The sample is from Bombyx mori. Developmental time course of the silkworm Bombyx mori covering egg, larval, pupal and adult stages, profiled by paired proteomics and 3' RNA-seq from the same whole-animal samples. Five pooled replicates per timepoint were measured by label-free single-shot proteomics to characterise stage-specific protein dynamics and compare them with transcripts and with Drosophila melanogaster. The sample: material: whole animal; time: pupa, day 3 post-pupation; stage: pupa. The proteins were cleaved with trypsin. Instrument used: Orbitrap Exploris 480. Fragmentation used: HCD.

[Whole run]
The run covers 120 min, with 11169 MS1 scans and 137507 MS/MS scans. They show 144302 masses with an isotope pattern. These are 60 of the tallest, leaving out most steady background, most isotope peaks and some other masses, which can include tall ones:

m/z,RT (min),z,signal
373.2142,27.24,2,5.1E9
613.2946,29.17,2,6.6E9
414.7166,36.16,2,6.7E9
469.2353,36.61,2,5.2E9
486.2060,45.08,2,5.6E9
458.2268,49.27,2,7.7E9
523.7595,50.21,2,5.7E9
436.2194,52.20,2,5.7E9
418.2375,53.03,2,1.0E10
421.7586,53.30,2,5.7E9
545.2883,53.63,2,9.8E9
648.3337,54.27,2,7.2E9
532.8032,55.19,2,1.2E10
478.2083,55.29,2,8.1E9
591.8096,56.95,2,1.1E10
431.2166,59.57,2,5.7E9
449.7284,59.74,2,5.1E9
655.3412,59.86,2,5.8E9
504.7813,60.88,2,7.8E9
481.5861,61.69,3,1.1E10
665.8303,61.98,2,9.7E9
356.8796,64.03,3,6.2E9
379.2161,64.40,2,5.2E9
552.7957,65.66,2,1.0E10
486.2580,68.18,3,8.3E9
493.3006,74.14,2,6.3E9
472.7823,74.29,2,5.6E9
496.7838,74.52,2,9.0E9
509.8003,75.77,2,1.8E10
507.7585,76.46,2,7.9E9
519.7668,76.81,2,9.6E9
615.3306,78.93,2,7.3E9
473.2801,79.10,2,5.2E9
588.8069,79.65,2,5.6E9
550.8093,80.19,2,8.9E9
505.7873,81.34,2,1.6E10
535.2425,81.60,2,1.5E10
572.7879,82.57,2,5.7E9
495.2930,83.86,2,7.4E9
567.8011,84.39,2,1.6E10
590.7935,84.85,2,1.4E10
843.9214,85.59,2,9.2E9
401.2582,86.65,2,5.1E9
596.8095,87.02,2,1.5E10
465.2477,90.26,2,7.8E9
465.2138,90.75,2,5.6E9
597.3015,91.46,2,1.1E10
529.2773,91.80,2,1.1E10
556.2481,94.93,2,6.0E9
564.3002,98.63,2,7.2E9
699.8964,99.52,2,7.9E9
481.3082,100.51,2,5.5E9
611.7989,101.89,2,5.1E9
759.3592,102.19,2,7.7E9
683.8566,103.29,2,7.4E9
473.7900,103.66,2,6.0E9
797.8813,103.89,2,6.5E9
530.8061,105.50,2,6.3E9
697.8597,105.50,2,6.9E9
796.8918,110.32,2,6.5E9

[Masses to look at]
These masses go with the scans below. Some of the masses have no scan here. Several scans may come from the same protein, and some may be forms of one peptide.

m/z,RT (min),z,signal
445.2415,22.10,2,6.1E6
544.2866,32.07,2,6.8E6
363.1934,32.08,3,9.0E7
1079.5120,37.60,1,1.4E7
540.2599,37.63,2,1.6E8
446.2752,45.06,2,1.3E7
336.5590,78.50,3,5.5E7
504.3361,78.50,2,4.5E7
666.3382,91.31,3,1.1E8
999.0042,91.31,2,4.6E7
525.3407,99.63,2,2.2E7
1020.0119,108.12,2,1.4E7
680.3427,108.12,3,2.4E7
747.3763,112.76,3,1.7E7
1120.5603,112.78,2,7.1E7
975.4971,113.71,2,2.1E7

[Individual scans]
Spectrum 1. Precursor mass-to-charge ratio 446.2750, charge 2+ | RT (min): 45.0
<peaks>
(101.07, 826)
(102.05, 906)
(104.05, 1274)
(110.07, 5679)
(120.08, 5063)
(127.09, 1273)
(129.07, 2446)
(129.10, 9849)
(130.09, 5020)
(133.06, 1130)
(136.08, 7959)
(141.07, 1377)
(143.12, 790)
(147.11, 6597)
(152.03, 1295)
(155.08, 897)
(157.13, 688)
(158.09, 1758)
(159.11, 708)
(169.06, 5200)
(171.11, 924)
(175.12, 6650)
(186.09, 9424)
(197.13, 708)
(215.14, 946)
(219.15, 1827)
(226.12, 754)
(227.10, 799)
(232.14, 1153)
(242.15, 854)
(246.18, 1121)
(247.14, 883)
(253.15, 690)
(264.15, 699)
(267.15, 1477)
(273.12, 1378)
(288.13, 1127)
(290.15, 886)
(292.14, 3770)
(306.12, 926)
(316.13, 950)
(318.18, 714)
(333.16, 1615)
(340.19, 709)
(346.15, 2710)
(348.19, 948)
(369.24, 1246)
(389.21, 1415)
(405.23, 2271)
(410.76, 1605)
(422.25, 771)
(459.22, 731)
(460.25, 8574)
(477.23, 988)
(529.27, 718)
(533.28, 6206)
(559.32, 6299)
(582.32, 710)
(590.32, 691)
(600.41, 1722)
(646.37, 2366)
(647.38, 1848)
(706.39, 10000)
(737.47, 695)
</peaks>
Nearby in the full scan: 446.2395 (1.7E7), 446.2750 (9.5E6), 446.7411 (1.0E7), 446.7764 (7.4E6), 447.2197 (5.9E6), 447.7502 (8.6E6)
Peak assignments: 147.11 -> y1 +K, 246.18 -> y2 +V, 600.41 -> y5 +LQL, 737.47 -> y6 +H, 369.24 -> y6++, 155.08 -> b2 +(+26.02)-AG, 292.14 -> b3 +H, 405.23 -> b4 +L, 533.28 -> b5 +Q, 267.15 -> b5++, 646.37 -> b6 +L, 129.10 -> y1-H2O, 130.09 -> y1-NH3, 127.09 -> a2, 264.15 -> a3, 101.07 -> immonium Q, 110.07 -> immonium H
Sequence: (+26.02)-AGHLQLVK
Certainty: 55%
Alternative assignments: anything else (45%)

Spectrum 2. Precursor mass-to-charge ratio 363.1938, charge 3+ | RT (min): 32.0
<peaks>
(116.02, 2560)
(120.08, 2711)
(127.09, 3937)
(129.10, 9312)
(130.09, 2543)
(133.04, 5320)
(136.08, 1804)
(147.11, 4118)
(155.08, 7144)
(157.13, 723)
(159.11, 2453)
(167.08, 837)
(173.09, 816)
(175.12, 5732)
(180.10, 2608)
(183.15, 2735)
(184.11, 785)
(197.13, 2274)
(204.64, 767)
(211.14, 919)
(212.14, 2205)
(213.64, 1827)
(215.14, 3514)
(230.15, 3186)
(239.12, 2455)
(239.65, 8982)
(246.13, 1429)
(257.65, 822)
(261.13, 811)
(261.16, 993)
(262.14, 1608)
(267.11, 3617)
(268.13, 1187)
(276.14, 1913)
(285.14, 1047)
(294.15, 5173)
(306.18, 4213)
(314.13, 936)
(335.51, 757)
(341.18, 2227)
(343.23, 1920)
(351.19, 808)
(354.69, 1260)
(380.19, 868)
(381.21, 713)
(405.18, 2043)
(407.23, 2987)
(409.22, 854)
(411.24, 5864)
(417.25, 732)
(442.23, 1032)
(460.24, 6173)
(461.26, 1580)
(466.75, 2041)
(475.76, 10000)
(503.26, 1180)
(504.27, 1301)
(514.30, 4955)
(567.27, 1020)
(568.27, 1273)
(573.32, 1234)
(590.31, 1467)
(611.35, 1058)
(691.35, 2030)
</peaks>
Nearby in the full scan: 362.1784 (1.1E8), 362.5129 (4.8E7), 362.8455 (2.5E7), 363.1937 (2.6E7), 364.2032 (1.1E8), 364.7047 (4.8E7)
Peak assignments: 175.12 -> y1 +R, 239.65 -> y3++ +FR, 354.69 -> y5++ +TE, 411.24 -> y6++ +L, 475.76 -> y7++ +E, 267.11 -> b2 +HE, 380.19 -> b3 +L, 461.26 -> y3-NH3, 590.31 -> y4-NH3, 691.35 -> y5-NH3, 466.75 -> y7-H2O++, 239.12 -> a2, 120.08 -> immonium F
Sequence: HELTEFRR
Certainty: 99%

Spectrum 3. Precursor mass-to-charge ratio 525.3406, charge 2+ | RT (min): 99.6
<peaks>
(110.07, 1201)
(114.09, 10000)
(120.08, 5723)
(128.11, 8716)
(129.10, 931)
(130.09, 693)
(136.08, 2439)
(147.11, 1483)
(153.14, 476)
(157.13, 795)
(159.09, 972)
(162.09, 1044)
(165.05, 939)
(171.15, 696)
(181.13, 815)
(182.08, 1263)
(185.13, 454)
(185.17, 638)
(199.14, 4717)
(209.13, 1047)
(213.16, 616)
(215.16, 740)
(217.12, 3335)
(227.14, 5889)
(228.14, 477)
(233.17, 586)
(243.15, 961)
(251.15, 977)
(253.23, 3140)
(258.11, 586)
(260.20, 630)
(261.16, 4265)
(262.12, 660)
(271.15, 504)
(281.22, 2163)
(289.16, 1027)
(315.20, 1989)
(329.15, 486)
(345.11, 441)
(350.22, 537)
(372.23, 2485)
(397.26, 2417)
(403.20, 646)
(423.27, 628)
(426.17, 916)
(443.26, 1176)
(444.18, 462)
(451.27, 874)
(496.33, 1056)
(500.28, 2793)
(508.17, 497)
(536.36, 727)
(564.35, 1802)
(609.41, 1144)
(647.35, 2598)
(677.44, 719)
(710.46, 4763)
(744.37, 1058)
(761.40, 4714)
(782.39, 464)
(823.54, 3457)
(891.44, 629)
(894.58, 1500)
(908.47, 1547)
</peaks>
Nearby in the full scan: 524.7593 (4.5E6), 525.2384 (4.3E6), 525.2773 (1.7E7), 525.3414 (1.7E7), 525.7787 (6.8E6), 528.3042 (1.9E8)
Peak assignments: 147.11 -> y1 +K, 260.20 -> y2 +L, 397.26 -> y3 +H, 496.33 -> y4 +V, 609.41 -> y5 +L, 710.46 -> y6 +T, 823.54 -> y7 +I, 894.58 -> y8 +A, 227.14 -> b2 +(+42.01)-LA, 129.10 -> y1-H2O, 130.09 -> y1-NH3, 209.13 -> b2-H2O, 423.27 -> b4-H2O, 128.11 -> a1, 199.14 -> a2, 350.22 -> internal LVH, 451.27 -> internal TLVH, 110.07 -> immonium H, 228.14 -> b2 iso1
Sequence: (+42.01)-LAITLVHLK
Certainty: 80%
Alternative assignments: anything else (20%)

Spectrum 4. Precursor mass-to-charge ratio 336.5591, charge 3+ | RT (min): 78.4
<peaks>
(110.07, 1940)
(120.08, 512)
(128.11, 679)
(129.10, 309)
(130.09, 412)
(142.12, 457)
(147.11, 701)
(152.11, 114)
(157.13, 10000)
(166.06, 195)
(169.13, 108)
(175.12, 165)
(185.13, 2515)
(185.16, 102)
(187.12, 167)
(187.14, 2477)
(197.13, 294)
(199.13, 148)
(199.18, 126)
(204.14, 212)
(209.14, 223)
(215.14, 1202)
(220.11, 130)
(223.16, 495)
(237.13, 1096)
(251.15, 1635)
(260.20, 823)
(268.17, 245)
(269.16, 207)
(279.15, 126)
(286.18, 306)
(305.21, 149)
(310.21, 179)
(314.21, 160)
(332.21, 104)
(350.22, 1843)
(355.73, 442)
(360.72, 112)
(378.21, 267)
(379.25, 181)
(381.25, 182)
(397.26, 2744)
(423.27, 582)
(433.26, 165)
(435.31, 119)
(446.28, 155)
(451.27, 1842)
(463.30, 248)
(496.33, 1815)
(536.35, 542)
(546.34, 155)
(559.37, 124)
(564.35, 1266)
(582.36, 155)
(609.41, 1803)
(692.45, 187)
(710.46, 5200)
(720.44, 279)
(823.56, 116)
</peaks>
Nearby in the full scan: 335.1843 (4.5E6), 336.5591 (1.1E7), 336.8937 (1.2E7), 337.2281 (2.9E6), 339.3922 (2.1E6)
Peak assignments: 147.11 -> y1 +K, 260.20 -> y2 +L, 397.26 -> y3 +H, 199.13 -> y3++, 496.33 -> y4 +V, 609.41 -> y5 +L, 305.21 -> y5++, 710.46 -> y6 +T, 355.73 -> y6++, 185.13 -> b2 +LA, 129.10 -> y1-H2O, 130.09 -> y1-NH3, 379.25 -> y3-H2O, 692.45 -> y6-H2O, 381.25 -> b4-H2O, 157.13 -> a2, 187.14 -> internal IT-CO, 197.13 -> internal IT-H2O, 209.14 -> internal VH-CO, 215.14 -> internal IT, 223.16 -> internal HL-CO, 237.13 -> internal VH, 251.15 -> internal HL, 268.17 -> internal AIT-H2O, 286.18 -> internal AIT, 314.21 -> internal TLV, 350.22 -> internal LVH, 451.27 -> internal TLVH, 463.30 -> internal LVHL, 110.07 -> immonium H
Sequence: LAITLVHLK
Certainty: 99%

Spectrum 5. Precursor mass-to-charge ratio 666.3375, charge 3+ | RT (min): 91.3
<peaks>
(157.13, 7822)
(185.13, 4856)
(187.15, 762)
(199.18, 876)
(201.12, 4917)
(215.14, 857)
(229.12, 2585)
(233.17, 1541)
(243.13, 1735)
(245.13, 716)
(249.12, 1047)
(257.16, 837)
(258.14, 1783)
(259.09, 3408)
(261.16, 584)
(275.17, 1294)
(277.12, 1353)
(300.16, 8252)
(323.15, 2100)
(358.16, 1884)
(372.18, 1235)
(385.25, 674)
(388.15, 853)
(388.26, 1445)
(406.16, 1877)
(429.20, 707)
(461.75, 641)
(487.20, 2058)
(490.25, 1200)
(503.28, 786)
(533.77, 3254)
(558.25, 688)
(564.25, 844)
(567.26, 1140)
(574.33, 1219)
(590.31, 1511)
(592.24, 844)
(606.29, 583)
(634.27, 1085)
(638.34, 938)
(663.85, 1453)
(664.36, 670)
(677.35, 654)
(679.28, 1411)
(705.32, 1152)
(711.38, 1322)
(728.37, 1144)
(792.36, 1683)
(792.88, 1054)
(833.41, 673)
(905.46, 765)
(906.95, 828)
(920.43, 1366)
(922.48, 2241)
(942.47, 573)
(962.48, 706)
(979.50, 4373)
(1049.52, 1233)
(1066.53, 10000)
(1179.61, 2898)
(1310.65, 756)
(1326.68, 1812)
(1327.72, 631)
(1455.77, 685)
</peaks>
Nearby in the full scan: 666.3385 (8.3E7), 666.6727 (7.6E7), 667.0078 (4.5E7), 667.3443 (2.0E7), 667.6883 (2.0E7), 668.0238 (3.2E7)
Peak assignments: 275.17 -> y2 +QK, 388.26 -> y3 +I, 503.28 -> y4 +D, 574.33 -> y5 +A, 711.38 -> y6 +H, 922.48 -> y8 +PN, 461.75 -> y8++, 979.50 -> y9 +G, 490.25 -> y9++, 1066.53 -> y10 +S, 533.77 -> y10++, 1179.61 -> y11 +I, 590.31 -> y11++, 1326.68 -> y12 +F, 663.85 -> y12++, 728.37 -> y13++ +E, 792.88 -> y14++ +E, 906.95 -> y16++ +DL, 942.47 -> y17++ +A, 185.13 -> b2 +LA, 300.16 -> b3 +D, 257.16 -> y2-H2O, 258.14 -> y2-NH3, 905.46 -> y8-NH3, 962.48 -> y9-NH3, 1049.52 -> y10-NH3, 157.13 -> a2, 201.12 -> internal IS, 215.14 -> internal LE-CO, 229.12 -> internal DL, 233.17 -> internal FI-CO, 243.13 -> internal LE, 249.12 -> internal EF-CO, 259.09 -> internal EE, 261.16 -> internal FI, 277.12 -> internal EF, 323.15 -> internal NHA, 358.16 -> internal DLE, 372.18 -> internal LEE, 388.15 -> internal EEF-H2O, 406.16 -> internal EEF, 487.20 -> internal DLEE
Sequence: LADLEEFISGPNHADIQK
Certainty: 99%

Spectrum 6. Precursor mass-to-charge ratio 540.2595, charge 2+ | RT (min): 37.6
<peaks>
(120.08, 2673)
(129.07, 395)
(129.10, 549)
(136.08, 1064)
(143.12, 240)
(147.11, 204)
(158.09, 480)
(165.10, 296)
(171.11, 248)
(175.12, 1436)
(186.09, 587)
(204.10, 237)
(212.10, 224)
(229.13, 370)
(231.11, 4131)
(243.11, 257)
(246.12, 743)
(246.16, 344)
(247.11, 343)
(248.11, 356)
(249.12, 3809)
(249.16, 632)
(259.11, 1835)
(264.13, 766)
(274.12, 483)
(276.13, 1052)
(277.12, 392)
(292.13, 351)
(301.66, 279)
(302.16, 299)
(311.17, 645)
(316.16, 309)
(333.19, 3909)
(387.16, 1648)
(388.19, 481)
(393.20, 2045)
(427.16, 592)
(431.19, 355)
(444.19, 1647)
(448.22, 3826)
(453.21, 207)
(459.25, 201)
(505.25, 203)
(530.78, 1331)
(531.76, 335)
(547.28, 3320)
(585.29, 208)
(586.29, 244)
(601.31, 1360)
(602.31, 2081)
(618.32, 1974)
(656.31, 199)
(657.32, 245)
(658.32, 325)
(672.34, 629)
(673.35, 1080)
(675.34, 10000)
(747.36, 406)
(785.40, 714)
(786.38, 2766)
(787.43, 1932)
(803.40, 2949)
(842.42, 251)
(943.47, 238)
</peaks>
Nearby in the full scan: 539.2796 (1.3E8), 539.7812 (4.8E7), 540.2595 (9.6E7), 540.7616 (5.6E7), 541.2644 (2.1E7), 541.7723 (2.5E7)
Peak assignments: 175.12 -> y1 +R, 246.16 -> y2 +A, 333.19 -> y3 +S, 448.22 -> y4 +D, 547.28 -> y5 +V, 618.32 -> y6 +A, 675.34 -> y7 +G, 803.40 -> y8 +Q, 277.12 -> b2 +EF, 158.09 -> y1-NH3, 229.13 -> y2-NH3, 316.16 -> y3-NH3, 431.19 -> y4-NH3, 658.32 -> y7-NH3, 393.20 -> y8-H2O++, 259.11 -> b2-H2O, 387.16 -> b3-H2O, 444.19 -> b4-H2O, 249.12 -> a2, 129.07 -> internal GA, 143.12 -> internal AV-CO, 171.11 -> internal AV, 276.13 -> internal FQ, 120.08 -> immonium F
Sequence: EFQGAVDSAR
Certainty: 99%

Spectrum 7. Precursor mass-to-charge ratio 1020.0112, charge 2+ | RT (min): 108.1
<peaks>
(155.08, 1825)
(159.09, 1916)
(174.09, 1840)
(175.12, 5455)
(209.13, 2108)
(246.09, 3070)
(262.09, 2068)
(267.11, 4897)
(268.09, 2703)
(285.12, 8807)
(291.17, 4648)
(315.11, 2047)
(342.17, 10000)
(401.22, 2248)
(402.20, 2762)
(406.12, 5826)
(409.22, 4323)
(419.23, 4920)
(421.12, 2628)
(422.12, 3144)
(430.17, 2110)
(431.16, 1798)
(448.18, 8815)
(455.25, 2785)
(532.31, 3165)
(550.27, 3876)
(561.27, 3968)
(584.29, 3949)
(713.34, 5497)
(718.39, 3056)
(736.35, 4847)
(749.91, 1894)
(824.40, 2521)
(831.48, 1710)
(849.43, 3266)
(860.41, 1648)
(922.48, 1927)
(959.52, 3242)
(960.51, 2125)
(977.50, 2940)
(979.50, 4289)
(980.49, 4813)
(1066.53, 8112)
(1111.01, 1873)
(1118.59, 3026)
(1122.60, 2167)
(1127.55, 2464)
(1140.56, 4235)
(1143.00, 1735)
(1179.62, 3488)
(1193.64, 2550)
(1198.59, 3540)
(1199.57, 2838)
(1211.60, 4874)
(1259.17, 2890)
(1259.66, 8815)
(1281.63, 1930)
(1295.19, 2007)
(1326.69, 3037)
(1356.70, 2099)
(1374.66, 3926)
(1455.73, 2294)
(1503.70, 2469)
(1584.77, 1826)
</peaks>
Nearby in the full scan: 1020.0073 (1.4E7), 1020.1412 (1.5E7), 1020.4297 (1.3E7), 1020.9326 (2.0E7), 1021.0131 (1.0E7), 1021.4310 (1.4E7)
Peak assignments: 922.48 -> y8, 979.50 -> y9 +G, 1066.53 -> y10 +S, 1179.62 -> y11 +I, 1326.69 -> y12 +F, 1455.73 -> y13 +E, 1584.77 -> y14 +E, 849.43 -> y15++ +L, 342.17 -> b3 +(+42.01)-LAD, 455.25 -> b4 +L, 584.29 -> b5 +E, 713.34 -> b6 +E, 860.41 -> b7 +F, 209.13 -> b2-H2O
Sequence: (+42.01)-LADLEEFISGPNHADIQK
Certainty: 40%
Alternative assignments: anything else (60%)

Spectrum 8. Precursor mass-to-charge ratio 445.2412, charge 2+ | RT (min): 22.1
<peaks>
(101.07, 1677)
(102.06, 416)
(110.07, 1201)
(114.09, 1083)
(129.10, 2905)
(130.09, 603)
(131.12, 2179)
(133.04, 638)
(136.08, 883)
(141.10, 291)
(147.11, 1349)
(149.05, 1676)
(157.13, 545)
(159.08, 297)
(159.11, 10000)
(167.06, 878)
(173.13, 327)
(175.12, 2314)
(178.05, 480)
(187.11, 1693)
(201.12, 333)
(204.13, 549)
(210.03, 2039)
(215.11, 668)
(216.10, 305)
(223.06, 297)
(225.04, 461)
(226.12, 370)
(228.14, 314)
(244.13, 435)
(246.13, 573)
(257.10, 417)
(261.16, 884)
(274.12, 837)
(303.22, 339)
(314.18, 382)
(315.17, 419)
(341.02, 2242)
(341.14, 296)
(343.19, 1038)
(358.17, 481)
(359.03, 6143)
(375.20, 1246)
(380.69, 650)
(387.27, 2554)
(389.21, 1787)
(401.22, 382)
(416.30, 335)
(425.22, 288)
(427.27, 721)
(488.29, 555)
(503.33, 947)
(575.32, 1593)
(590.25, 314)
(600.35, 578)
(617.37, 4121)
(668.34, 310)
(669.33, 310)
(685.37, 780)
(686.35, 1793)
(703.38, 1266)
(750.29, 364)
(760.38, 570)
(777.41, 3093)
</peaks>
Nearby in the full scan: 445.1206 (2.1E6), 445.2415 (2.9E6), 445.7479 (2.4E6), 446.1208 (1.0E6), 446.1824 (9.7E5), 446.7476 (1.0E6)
Peak assignments: 147.11 -> y1 +K, 261.16 -> y2 +N, 375.20 -> y3 +N, 488.29 -> y4 +L, 575.32 -> y5 +S, 703.38 -> y6 +Q, 187.11 -> b2 +SV, 315.17 -> b3 +Q, 129.10 -> y1-H2O, 130.09 -> y1-NH3, 244.13 -> y2-NH3, 358.17 -> y3-NH3, 685.37 -> y6-H2O, 686.35 -> y6-NH3, 343.19 -> y6-H2O++, 159.11 -> a2, 101.07 -> immonium Q
Sequence: SVQSLNNK
Certainty: 99%

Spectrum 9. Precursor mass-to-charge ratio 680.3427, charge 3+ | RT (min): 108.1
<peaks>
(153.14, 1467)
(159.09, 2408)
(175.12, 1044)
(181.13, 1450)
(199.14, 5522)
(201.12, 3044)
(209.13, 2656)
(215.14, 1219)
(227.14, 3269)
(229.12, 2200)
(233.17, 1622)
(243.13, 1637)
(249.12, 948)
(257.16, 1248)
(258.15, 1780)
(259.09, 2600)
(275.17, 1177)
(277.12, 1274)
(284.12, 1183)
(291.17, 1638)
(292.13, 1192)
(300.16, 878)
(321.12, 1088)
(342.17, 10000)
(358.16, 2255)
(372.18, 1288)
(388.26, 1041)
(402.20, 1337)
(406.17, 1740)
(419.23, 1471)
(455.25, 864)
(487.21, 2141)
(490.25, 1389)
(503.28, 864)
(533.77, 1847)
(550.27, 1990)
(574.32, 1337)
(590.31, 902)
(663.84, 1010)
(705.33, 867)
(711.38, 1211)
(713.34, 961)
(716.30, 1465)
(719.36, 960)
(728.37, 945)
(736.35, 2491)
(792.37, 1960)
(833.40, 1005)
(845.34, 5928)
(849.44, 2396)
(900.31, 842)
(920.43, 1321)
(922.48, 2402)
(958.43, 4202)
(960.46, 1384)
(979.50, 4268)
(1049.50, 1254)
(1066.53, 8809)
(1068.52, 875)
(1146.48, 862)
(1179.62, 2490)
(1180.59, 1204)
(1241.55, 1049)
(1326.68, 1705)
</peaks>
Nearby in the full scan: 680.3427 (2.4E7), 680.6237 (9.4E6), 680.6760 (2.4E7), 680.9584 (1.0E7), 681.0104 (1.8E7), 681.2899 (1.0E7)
Relative to scan 5, this peptide measures about 42.02 Da heavier. Shared peaks include that scan's y9++, y10, y10++, y11, y11++, y12, y12++ and y13++. Moved by the same mass: scan 5's b2 to 227.14, b3 to 342.17.
Peak assignments: 275.17 -> y2 +QK, 388.26 -> y3 +I, 503.28 -> y4 +D, 574.32 -> y5 +A, 711.38 -> y6 +H, 922.48 -> y8 +PN, 979.50 -> y9 +G, 490.25 -> y9++, 1066.53 -> y10 +S, 533.77 -> y10++, 1179.62 -> y11 +I, 590.31 -> y11++, 1326.68 -> y12 +F, 663.84 -> y12++, 728.37 -> y13++ +E, 849.44 -> y15++ +LE, 227.14 -> b2 +(+42.01)-LA, 342.17 -> b3 +D, 455.25 -> b4 +L, 713.34 -> b6 +EE, 257.16 -> y2-H2O, 258.15 -> y2-NH3, 1049.50 -> y10-NH3, 719.36 -> y13-H2O++, 209.13 -> b2-H2O, 199.14 -> a2, 201.12 -> internal IS, 215.14 -> internal LE-CO, 229.12 -> internal DL, 243.13 -> internal LE, 249.12 -> internal EF-CO, 259.09 -> internal EE, 277.12 -> internal EF, 358.16 -> internal DLE, 372.18 -> internal LEE, 487.21 -> internal DLEE
Sequence: (+42.01)-LADLEEFISGPNHADIQK
Certainty: 85%
Alternative assignments: anything else (15%)

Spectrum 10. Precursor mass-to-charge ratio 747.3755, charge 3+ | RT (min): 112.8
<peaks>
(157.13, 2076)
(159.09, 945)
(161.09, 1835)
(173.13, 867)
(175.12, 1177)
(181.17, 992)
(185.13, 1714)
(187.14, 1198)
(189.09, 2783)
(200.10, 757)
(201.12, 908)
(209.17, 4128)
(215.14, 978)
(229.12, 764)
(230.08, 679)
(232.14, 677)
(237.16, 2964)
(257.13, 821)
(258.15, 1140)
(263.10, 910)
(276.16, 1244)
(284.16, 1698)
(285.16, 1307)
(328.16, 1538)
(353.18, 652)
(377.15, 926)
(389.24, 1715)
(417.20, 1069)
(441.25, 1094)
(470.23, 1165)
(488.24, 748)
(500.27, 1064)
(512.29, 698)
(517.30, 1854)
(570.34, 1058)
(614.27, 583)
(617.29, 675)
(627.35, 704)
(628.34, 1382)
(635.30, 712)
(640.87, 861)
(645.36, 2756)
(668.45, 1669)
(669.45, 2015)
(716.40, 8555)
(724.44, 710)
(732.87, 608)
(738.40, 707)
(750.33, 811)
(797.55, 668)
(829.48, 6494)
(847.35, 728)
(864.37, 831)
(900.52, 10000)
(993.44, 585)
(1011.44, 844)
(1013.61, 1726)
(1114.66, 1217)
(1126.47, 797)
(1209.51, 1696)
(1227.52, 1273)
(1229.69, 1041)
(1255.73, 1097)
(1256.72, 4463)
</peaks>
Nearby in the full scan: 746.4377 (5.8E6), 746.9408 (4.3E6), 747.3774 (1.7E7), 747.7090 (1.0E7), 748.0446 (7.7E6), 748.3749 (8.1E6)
Peak assignments: 276.16 -> y2 +EK, 389.24 -> y3 +L, 517.30 -> y4 +Q, 645.36 -> y5 +Q, 716.40 -> y6 +A, 829.48 -> y7 +L, 900.52 -> y8 +A, 1013.61 -> y9 +I, 1114.66 -> y10 +T, 1229.69 -> y11 +D, 189.09 -> b2 +TS, 417.20 -> b4 +ID, 488.24 -> b5 +A, 635.30 -> b6 +F, 750.33 -> b7 +D, 864.37 -> b8 +N, 1011.44 -> b9 +F, 1126.47 -> b10 +D, 1227.52 -> b11 +T, 258.15 -> y2-H2O, 500.27 -> y4-NH3, 627.35 -> y5-H2O, 628.34 -> y5-NH3, 284.16 -> b3-H2O, 470.23 -> b5-H2O, 617.29 -> b6-H2O, 847.35 -> b8-NH3, 993.44 -> b9-H2O, 1209.51 -> b11-H2O, 161.09 -> a2, 157.13 -> internal IA-CO, 173.13 -> internal SI-CO, 185.13 -> internal IA, 187.14 -> internal TI-CO, 200.10 -> internal AQ, 201.12 -> internal SI, 215.14 -> internal TI, 229.12 -> internal ID, 230.08 -> internal DN, 257.13 -> internal QQ, 263.10 -> internal FD, 328.16 -> internal AQQ, 377.15 -> internal FDN, 441.25 -> internal LAQQ
Sequence: TSIDAFDNFDTIALAQQLEK
Certainty: 99%

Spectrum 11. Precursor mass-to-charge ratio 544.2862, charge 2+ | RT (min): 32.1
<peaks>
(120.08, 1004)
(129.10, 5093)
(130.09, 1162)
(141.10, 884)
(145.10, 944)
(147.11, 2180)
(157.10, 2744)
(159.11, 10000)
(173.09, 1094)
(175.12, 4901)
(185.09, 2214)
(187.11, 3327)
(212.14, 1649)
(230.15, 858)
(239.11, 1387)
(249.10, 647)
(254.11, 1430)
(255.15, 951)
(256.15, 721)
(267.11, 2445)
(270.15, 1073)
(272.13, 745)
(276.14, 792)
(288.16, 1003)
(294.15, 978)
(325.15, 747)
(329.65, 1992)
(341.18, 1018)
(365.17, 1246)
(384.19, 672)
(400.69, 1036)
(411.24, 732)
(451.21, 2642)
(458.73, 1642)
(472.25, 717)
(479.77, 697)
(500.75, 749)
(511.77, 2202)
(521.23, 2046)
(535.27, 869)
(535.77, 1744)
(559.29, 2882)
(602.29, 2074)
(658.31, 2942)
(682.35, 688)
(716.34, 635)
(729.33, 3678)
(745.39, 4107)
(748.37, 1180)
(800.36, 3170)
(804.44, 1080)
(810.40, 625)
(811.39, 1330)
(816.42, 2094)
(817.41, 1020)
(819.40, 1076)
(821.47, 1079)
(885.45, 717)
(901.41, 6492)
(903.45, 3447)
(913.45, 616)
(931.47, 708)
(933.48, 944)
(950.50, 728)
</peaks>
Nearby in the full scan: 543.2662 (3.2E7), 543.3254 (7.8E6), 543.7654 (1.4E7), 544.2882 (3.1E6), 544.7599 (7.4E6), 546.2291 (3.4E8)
Same neutral mass as scan 2, at another charge and at about the same time. Recurring here: scan 2's b2, y1 and y6++.
Peak assignments: 175.12 -> y1 +R, 821.47 -> y6, 411.24 -> y6++, 950.50 -> y7 +E, 267.11 -> b2 +HE, 913.45 -> b7, 804.44 -> y6-NH3, 933.48 -> y7-NH3, 249.10 -> b2-H2O, 239.11 -> a2, 535.77 -> prec-NH3++, 120.08 -> immonium F
Sequence: HELTEFRR
Certainty: 90%

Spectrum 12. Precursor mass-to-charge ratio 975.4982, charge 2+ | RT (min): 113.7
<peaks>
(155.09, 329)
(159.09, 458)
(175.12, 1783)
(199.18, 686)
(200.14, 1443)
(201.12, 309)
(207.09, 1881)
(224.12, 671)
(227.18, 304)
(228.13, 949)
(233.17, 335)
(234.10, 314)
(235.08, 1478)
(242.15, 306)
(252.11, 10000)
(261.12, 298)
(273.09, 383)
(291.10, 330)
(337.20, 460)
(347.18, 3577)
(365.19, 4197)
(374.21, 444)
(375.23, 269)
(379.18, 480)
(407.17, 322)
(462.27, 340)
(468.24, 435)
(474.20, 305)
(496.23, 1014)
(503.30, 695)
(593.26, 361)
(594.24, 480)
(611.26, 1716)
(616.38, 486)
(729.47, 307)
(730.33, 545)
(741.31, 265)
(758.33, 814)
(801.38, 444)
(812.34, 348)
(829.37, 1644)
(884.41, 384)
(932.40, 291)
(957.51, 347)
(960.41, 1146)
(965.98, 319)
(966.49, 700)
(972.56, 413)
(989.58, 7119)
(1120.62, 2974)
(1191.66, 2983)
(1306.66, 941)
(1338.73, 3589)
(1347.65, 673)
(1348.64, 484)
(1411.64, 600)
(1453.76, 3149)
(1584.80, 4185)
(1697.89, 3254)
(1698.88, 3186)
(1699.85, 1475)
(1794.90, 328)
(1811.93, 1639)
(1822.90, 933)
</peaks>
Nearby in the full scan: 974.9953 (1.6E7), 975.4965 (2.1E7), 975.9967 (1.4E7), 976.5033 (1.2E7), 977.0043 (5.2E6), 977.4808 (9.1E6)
Peak assignments: 175.12 -> y1 +R, 375.23 -> y3 +TV, 503.30 -> y4 +Q, 616.38 -> y5 +I, 729.47 -> y6 +L, 989.58 -> y8 +PY, 1120.62 -> y9 +M, 1191.66 -> y10 +A, 1338.73 -> y11 +F, 1453.76 -> y12 +D, 1584.80 -> y13 +M, 1697.89 -> y14 +I, 1811.93 -> y15 +N, 252.11 -> b2 +HN, 365.19 -> b3 +I, 496.23 -> b4 +M, 611.26 -> b5 +D, 758.33 -> b6 +F, 829.37 -> b7 +A, 960.41 -> b8 +M, 972.56 -> y8-NH3, 1794.90 -> y15-NH3, 234.10 -> b2-H2O, 235.08 -> b2-NH3, 347.18 -> b3-H2O, 593.26 -> b5-H2O, 594.24 -> b5-NH3, 812.34 -> b7-NH3, 224.12 -> a2, 337.20 -> a3, 468.24 -> a4, 801.38 -> a7, 965.98 -> prec-H2O++, 966.49 -> prec-NH3++, 199.18 -> internal LI-CO, 200.14 -> internal NI-CO, 201.12 -> internal TV, 227.18 -> internal LI, 228.13 -> internal NI, 242.15 -> internal IQ, 261.12 -> internal PY, 374.21 -> internal PYL, 474.20 -> internal NIMD
Sequence: HNIMDFAMPYLIQTVR via the M+1 peak
Certainty: 99%

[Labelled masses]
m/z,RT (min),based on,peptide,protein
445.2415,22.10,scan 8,SVQSLNNK,Clathrin heavy chain (A0A8R2GAS2)
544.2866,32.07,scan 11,HELTEFRR,Clathrin heavy chain (A0A8R2GAS2)
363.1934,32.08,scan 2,HELTEFRR,Clathrin heavy chain (A0A8R2GAS2)
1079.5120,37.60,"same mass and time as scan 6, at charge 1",EFQGAVDSAR,Clathrin heavy chain (A0A8R2GAS2)
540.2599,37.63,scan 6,EFQGAVDSAR,Clathrin heavy chain (A0A8R2GAS2)
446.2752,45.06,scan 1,(+26.02)-AGHLQLVK (uncertain),"Clathrin heavy chain (A0A8R2GAS2), if the peptide is right"
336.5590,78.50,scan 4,LAITLVHLK,Clathrin heavy chain (A0A8R2GAS2)
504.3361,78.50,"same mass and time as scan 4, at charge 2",LAITLVHLK,Clathrin heavy chain (A0A8R2GAS2)
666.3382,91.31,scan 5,LADLEEFISGPNHADIQK,Clathrin heavy chain (A0A8R2GAS2)
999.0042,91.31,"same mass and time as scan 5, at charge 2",LADLEEFISGPNHADIQK,Clathrin heavy chain (A0A8R2GAS2)
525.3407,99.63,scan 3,(+42.01)-LAITLVHLK (uncertain),"Clathrin heavy chain (A0A8R2GAS2), if the peptide is right"
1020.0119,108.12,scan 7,(+42.01)-LADLEEFISGPNHADIQK (only a guess),"Clathrin heavy chain (A0A8R2GAS2), if the peptide is right"
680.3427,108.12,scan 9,(+42.01)-LADLEEFISGPNHADIQK,Clathrin heavy chain (A0A8R2GAS2)
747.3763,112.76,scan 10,TSIDAFDNFDTIALAQQLEK,Clathrin heavy chain (A0A8R2GAS2)
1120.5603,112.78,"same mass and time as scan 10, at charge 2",TSIDAFDNFDTIALAQQLEK,Clathrin heavy chain (A0A8R2GAS2)
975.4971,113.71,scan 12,HNIMDFAMPYLIQTVR via the M+1 peak,Clathrin heavy chain (A0A8R2GAS2)

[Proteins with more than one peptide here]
- Scans 2, 4, 5, 6, 8, 9, 10, 11 and 12: 7 peptides of Clathrin heavy chain (100233163, A0A8R2GAS2). These scans cover residues 1189-1206, 1233-1251, 1460-1467, 1488-1515 and 1595-1610 of its 1681 residues. Scans 1, 3 and 7 may belong here too.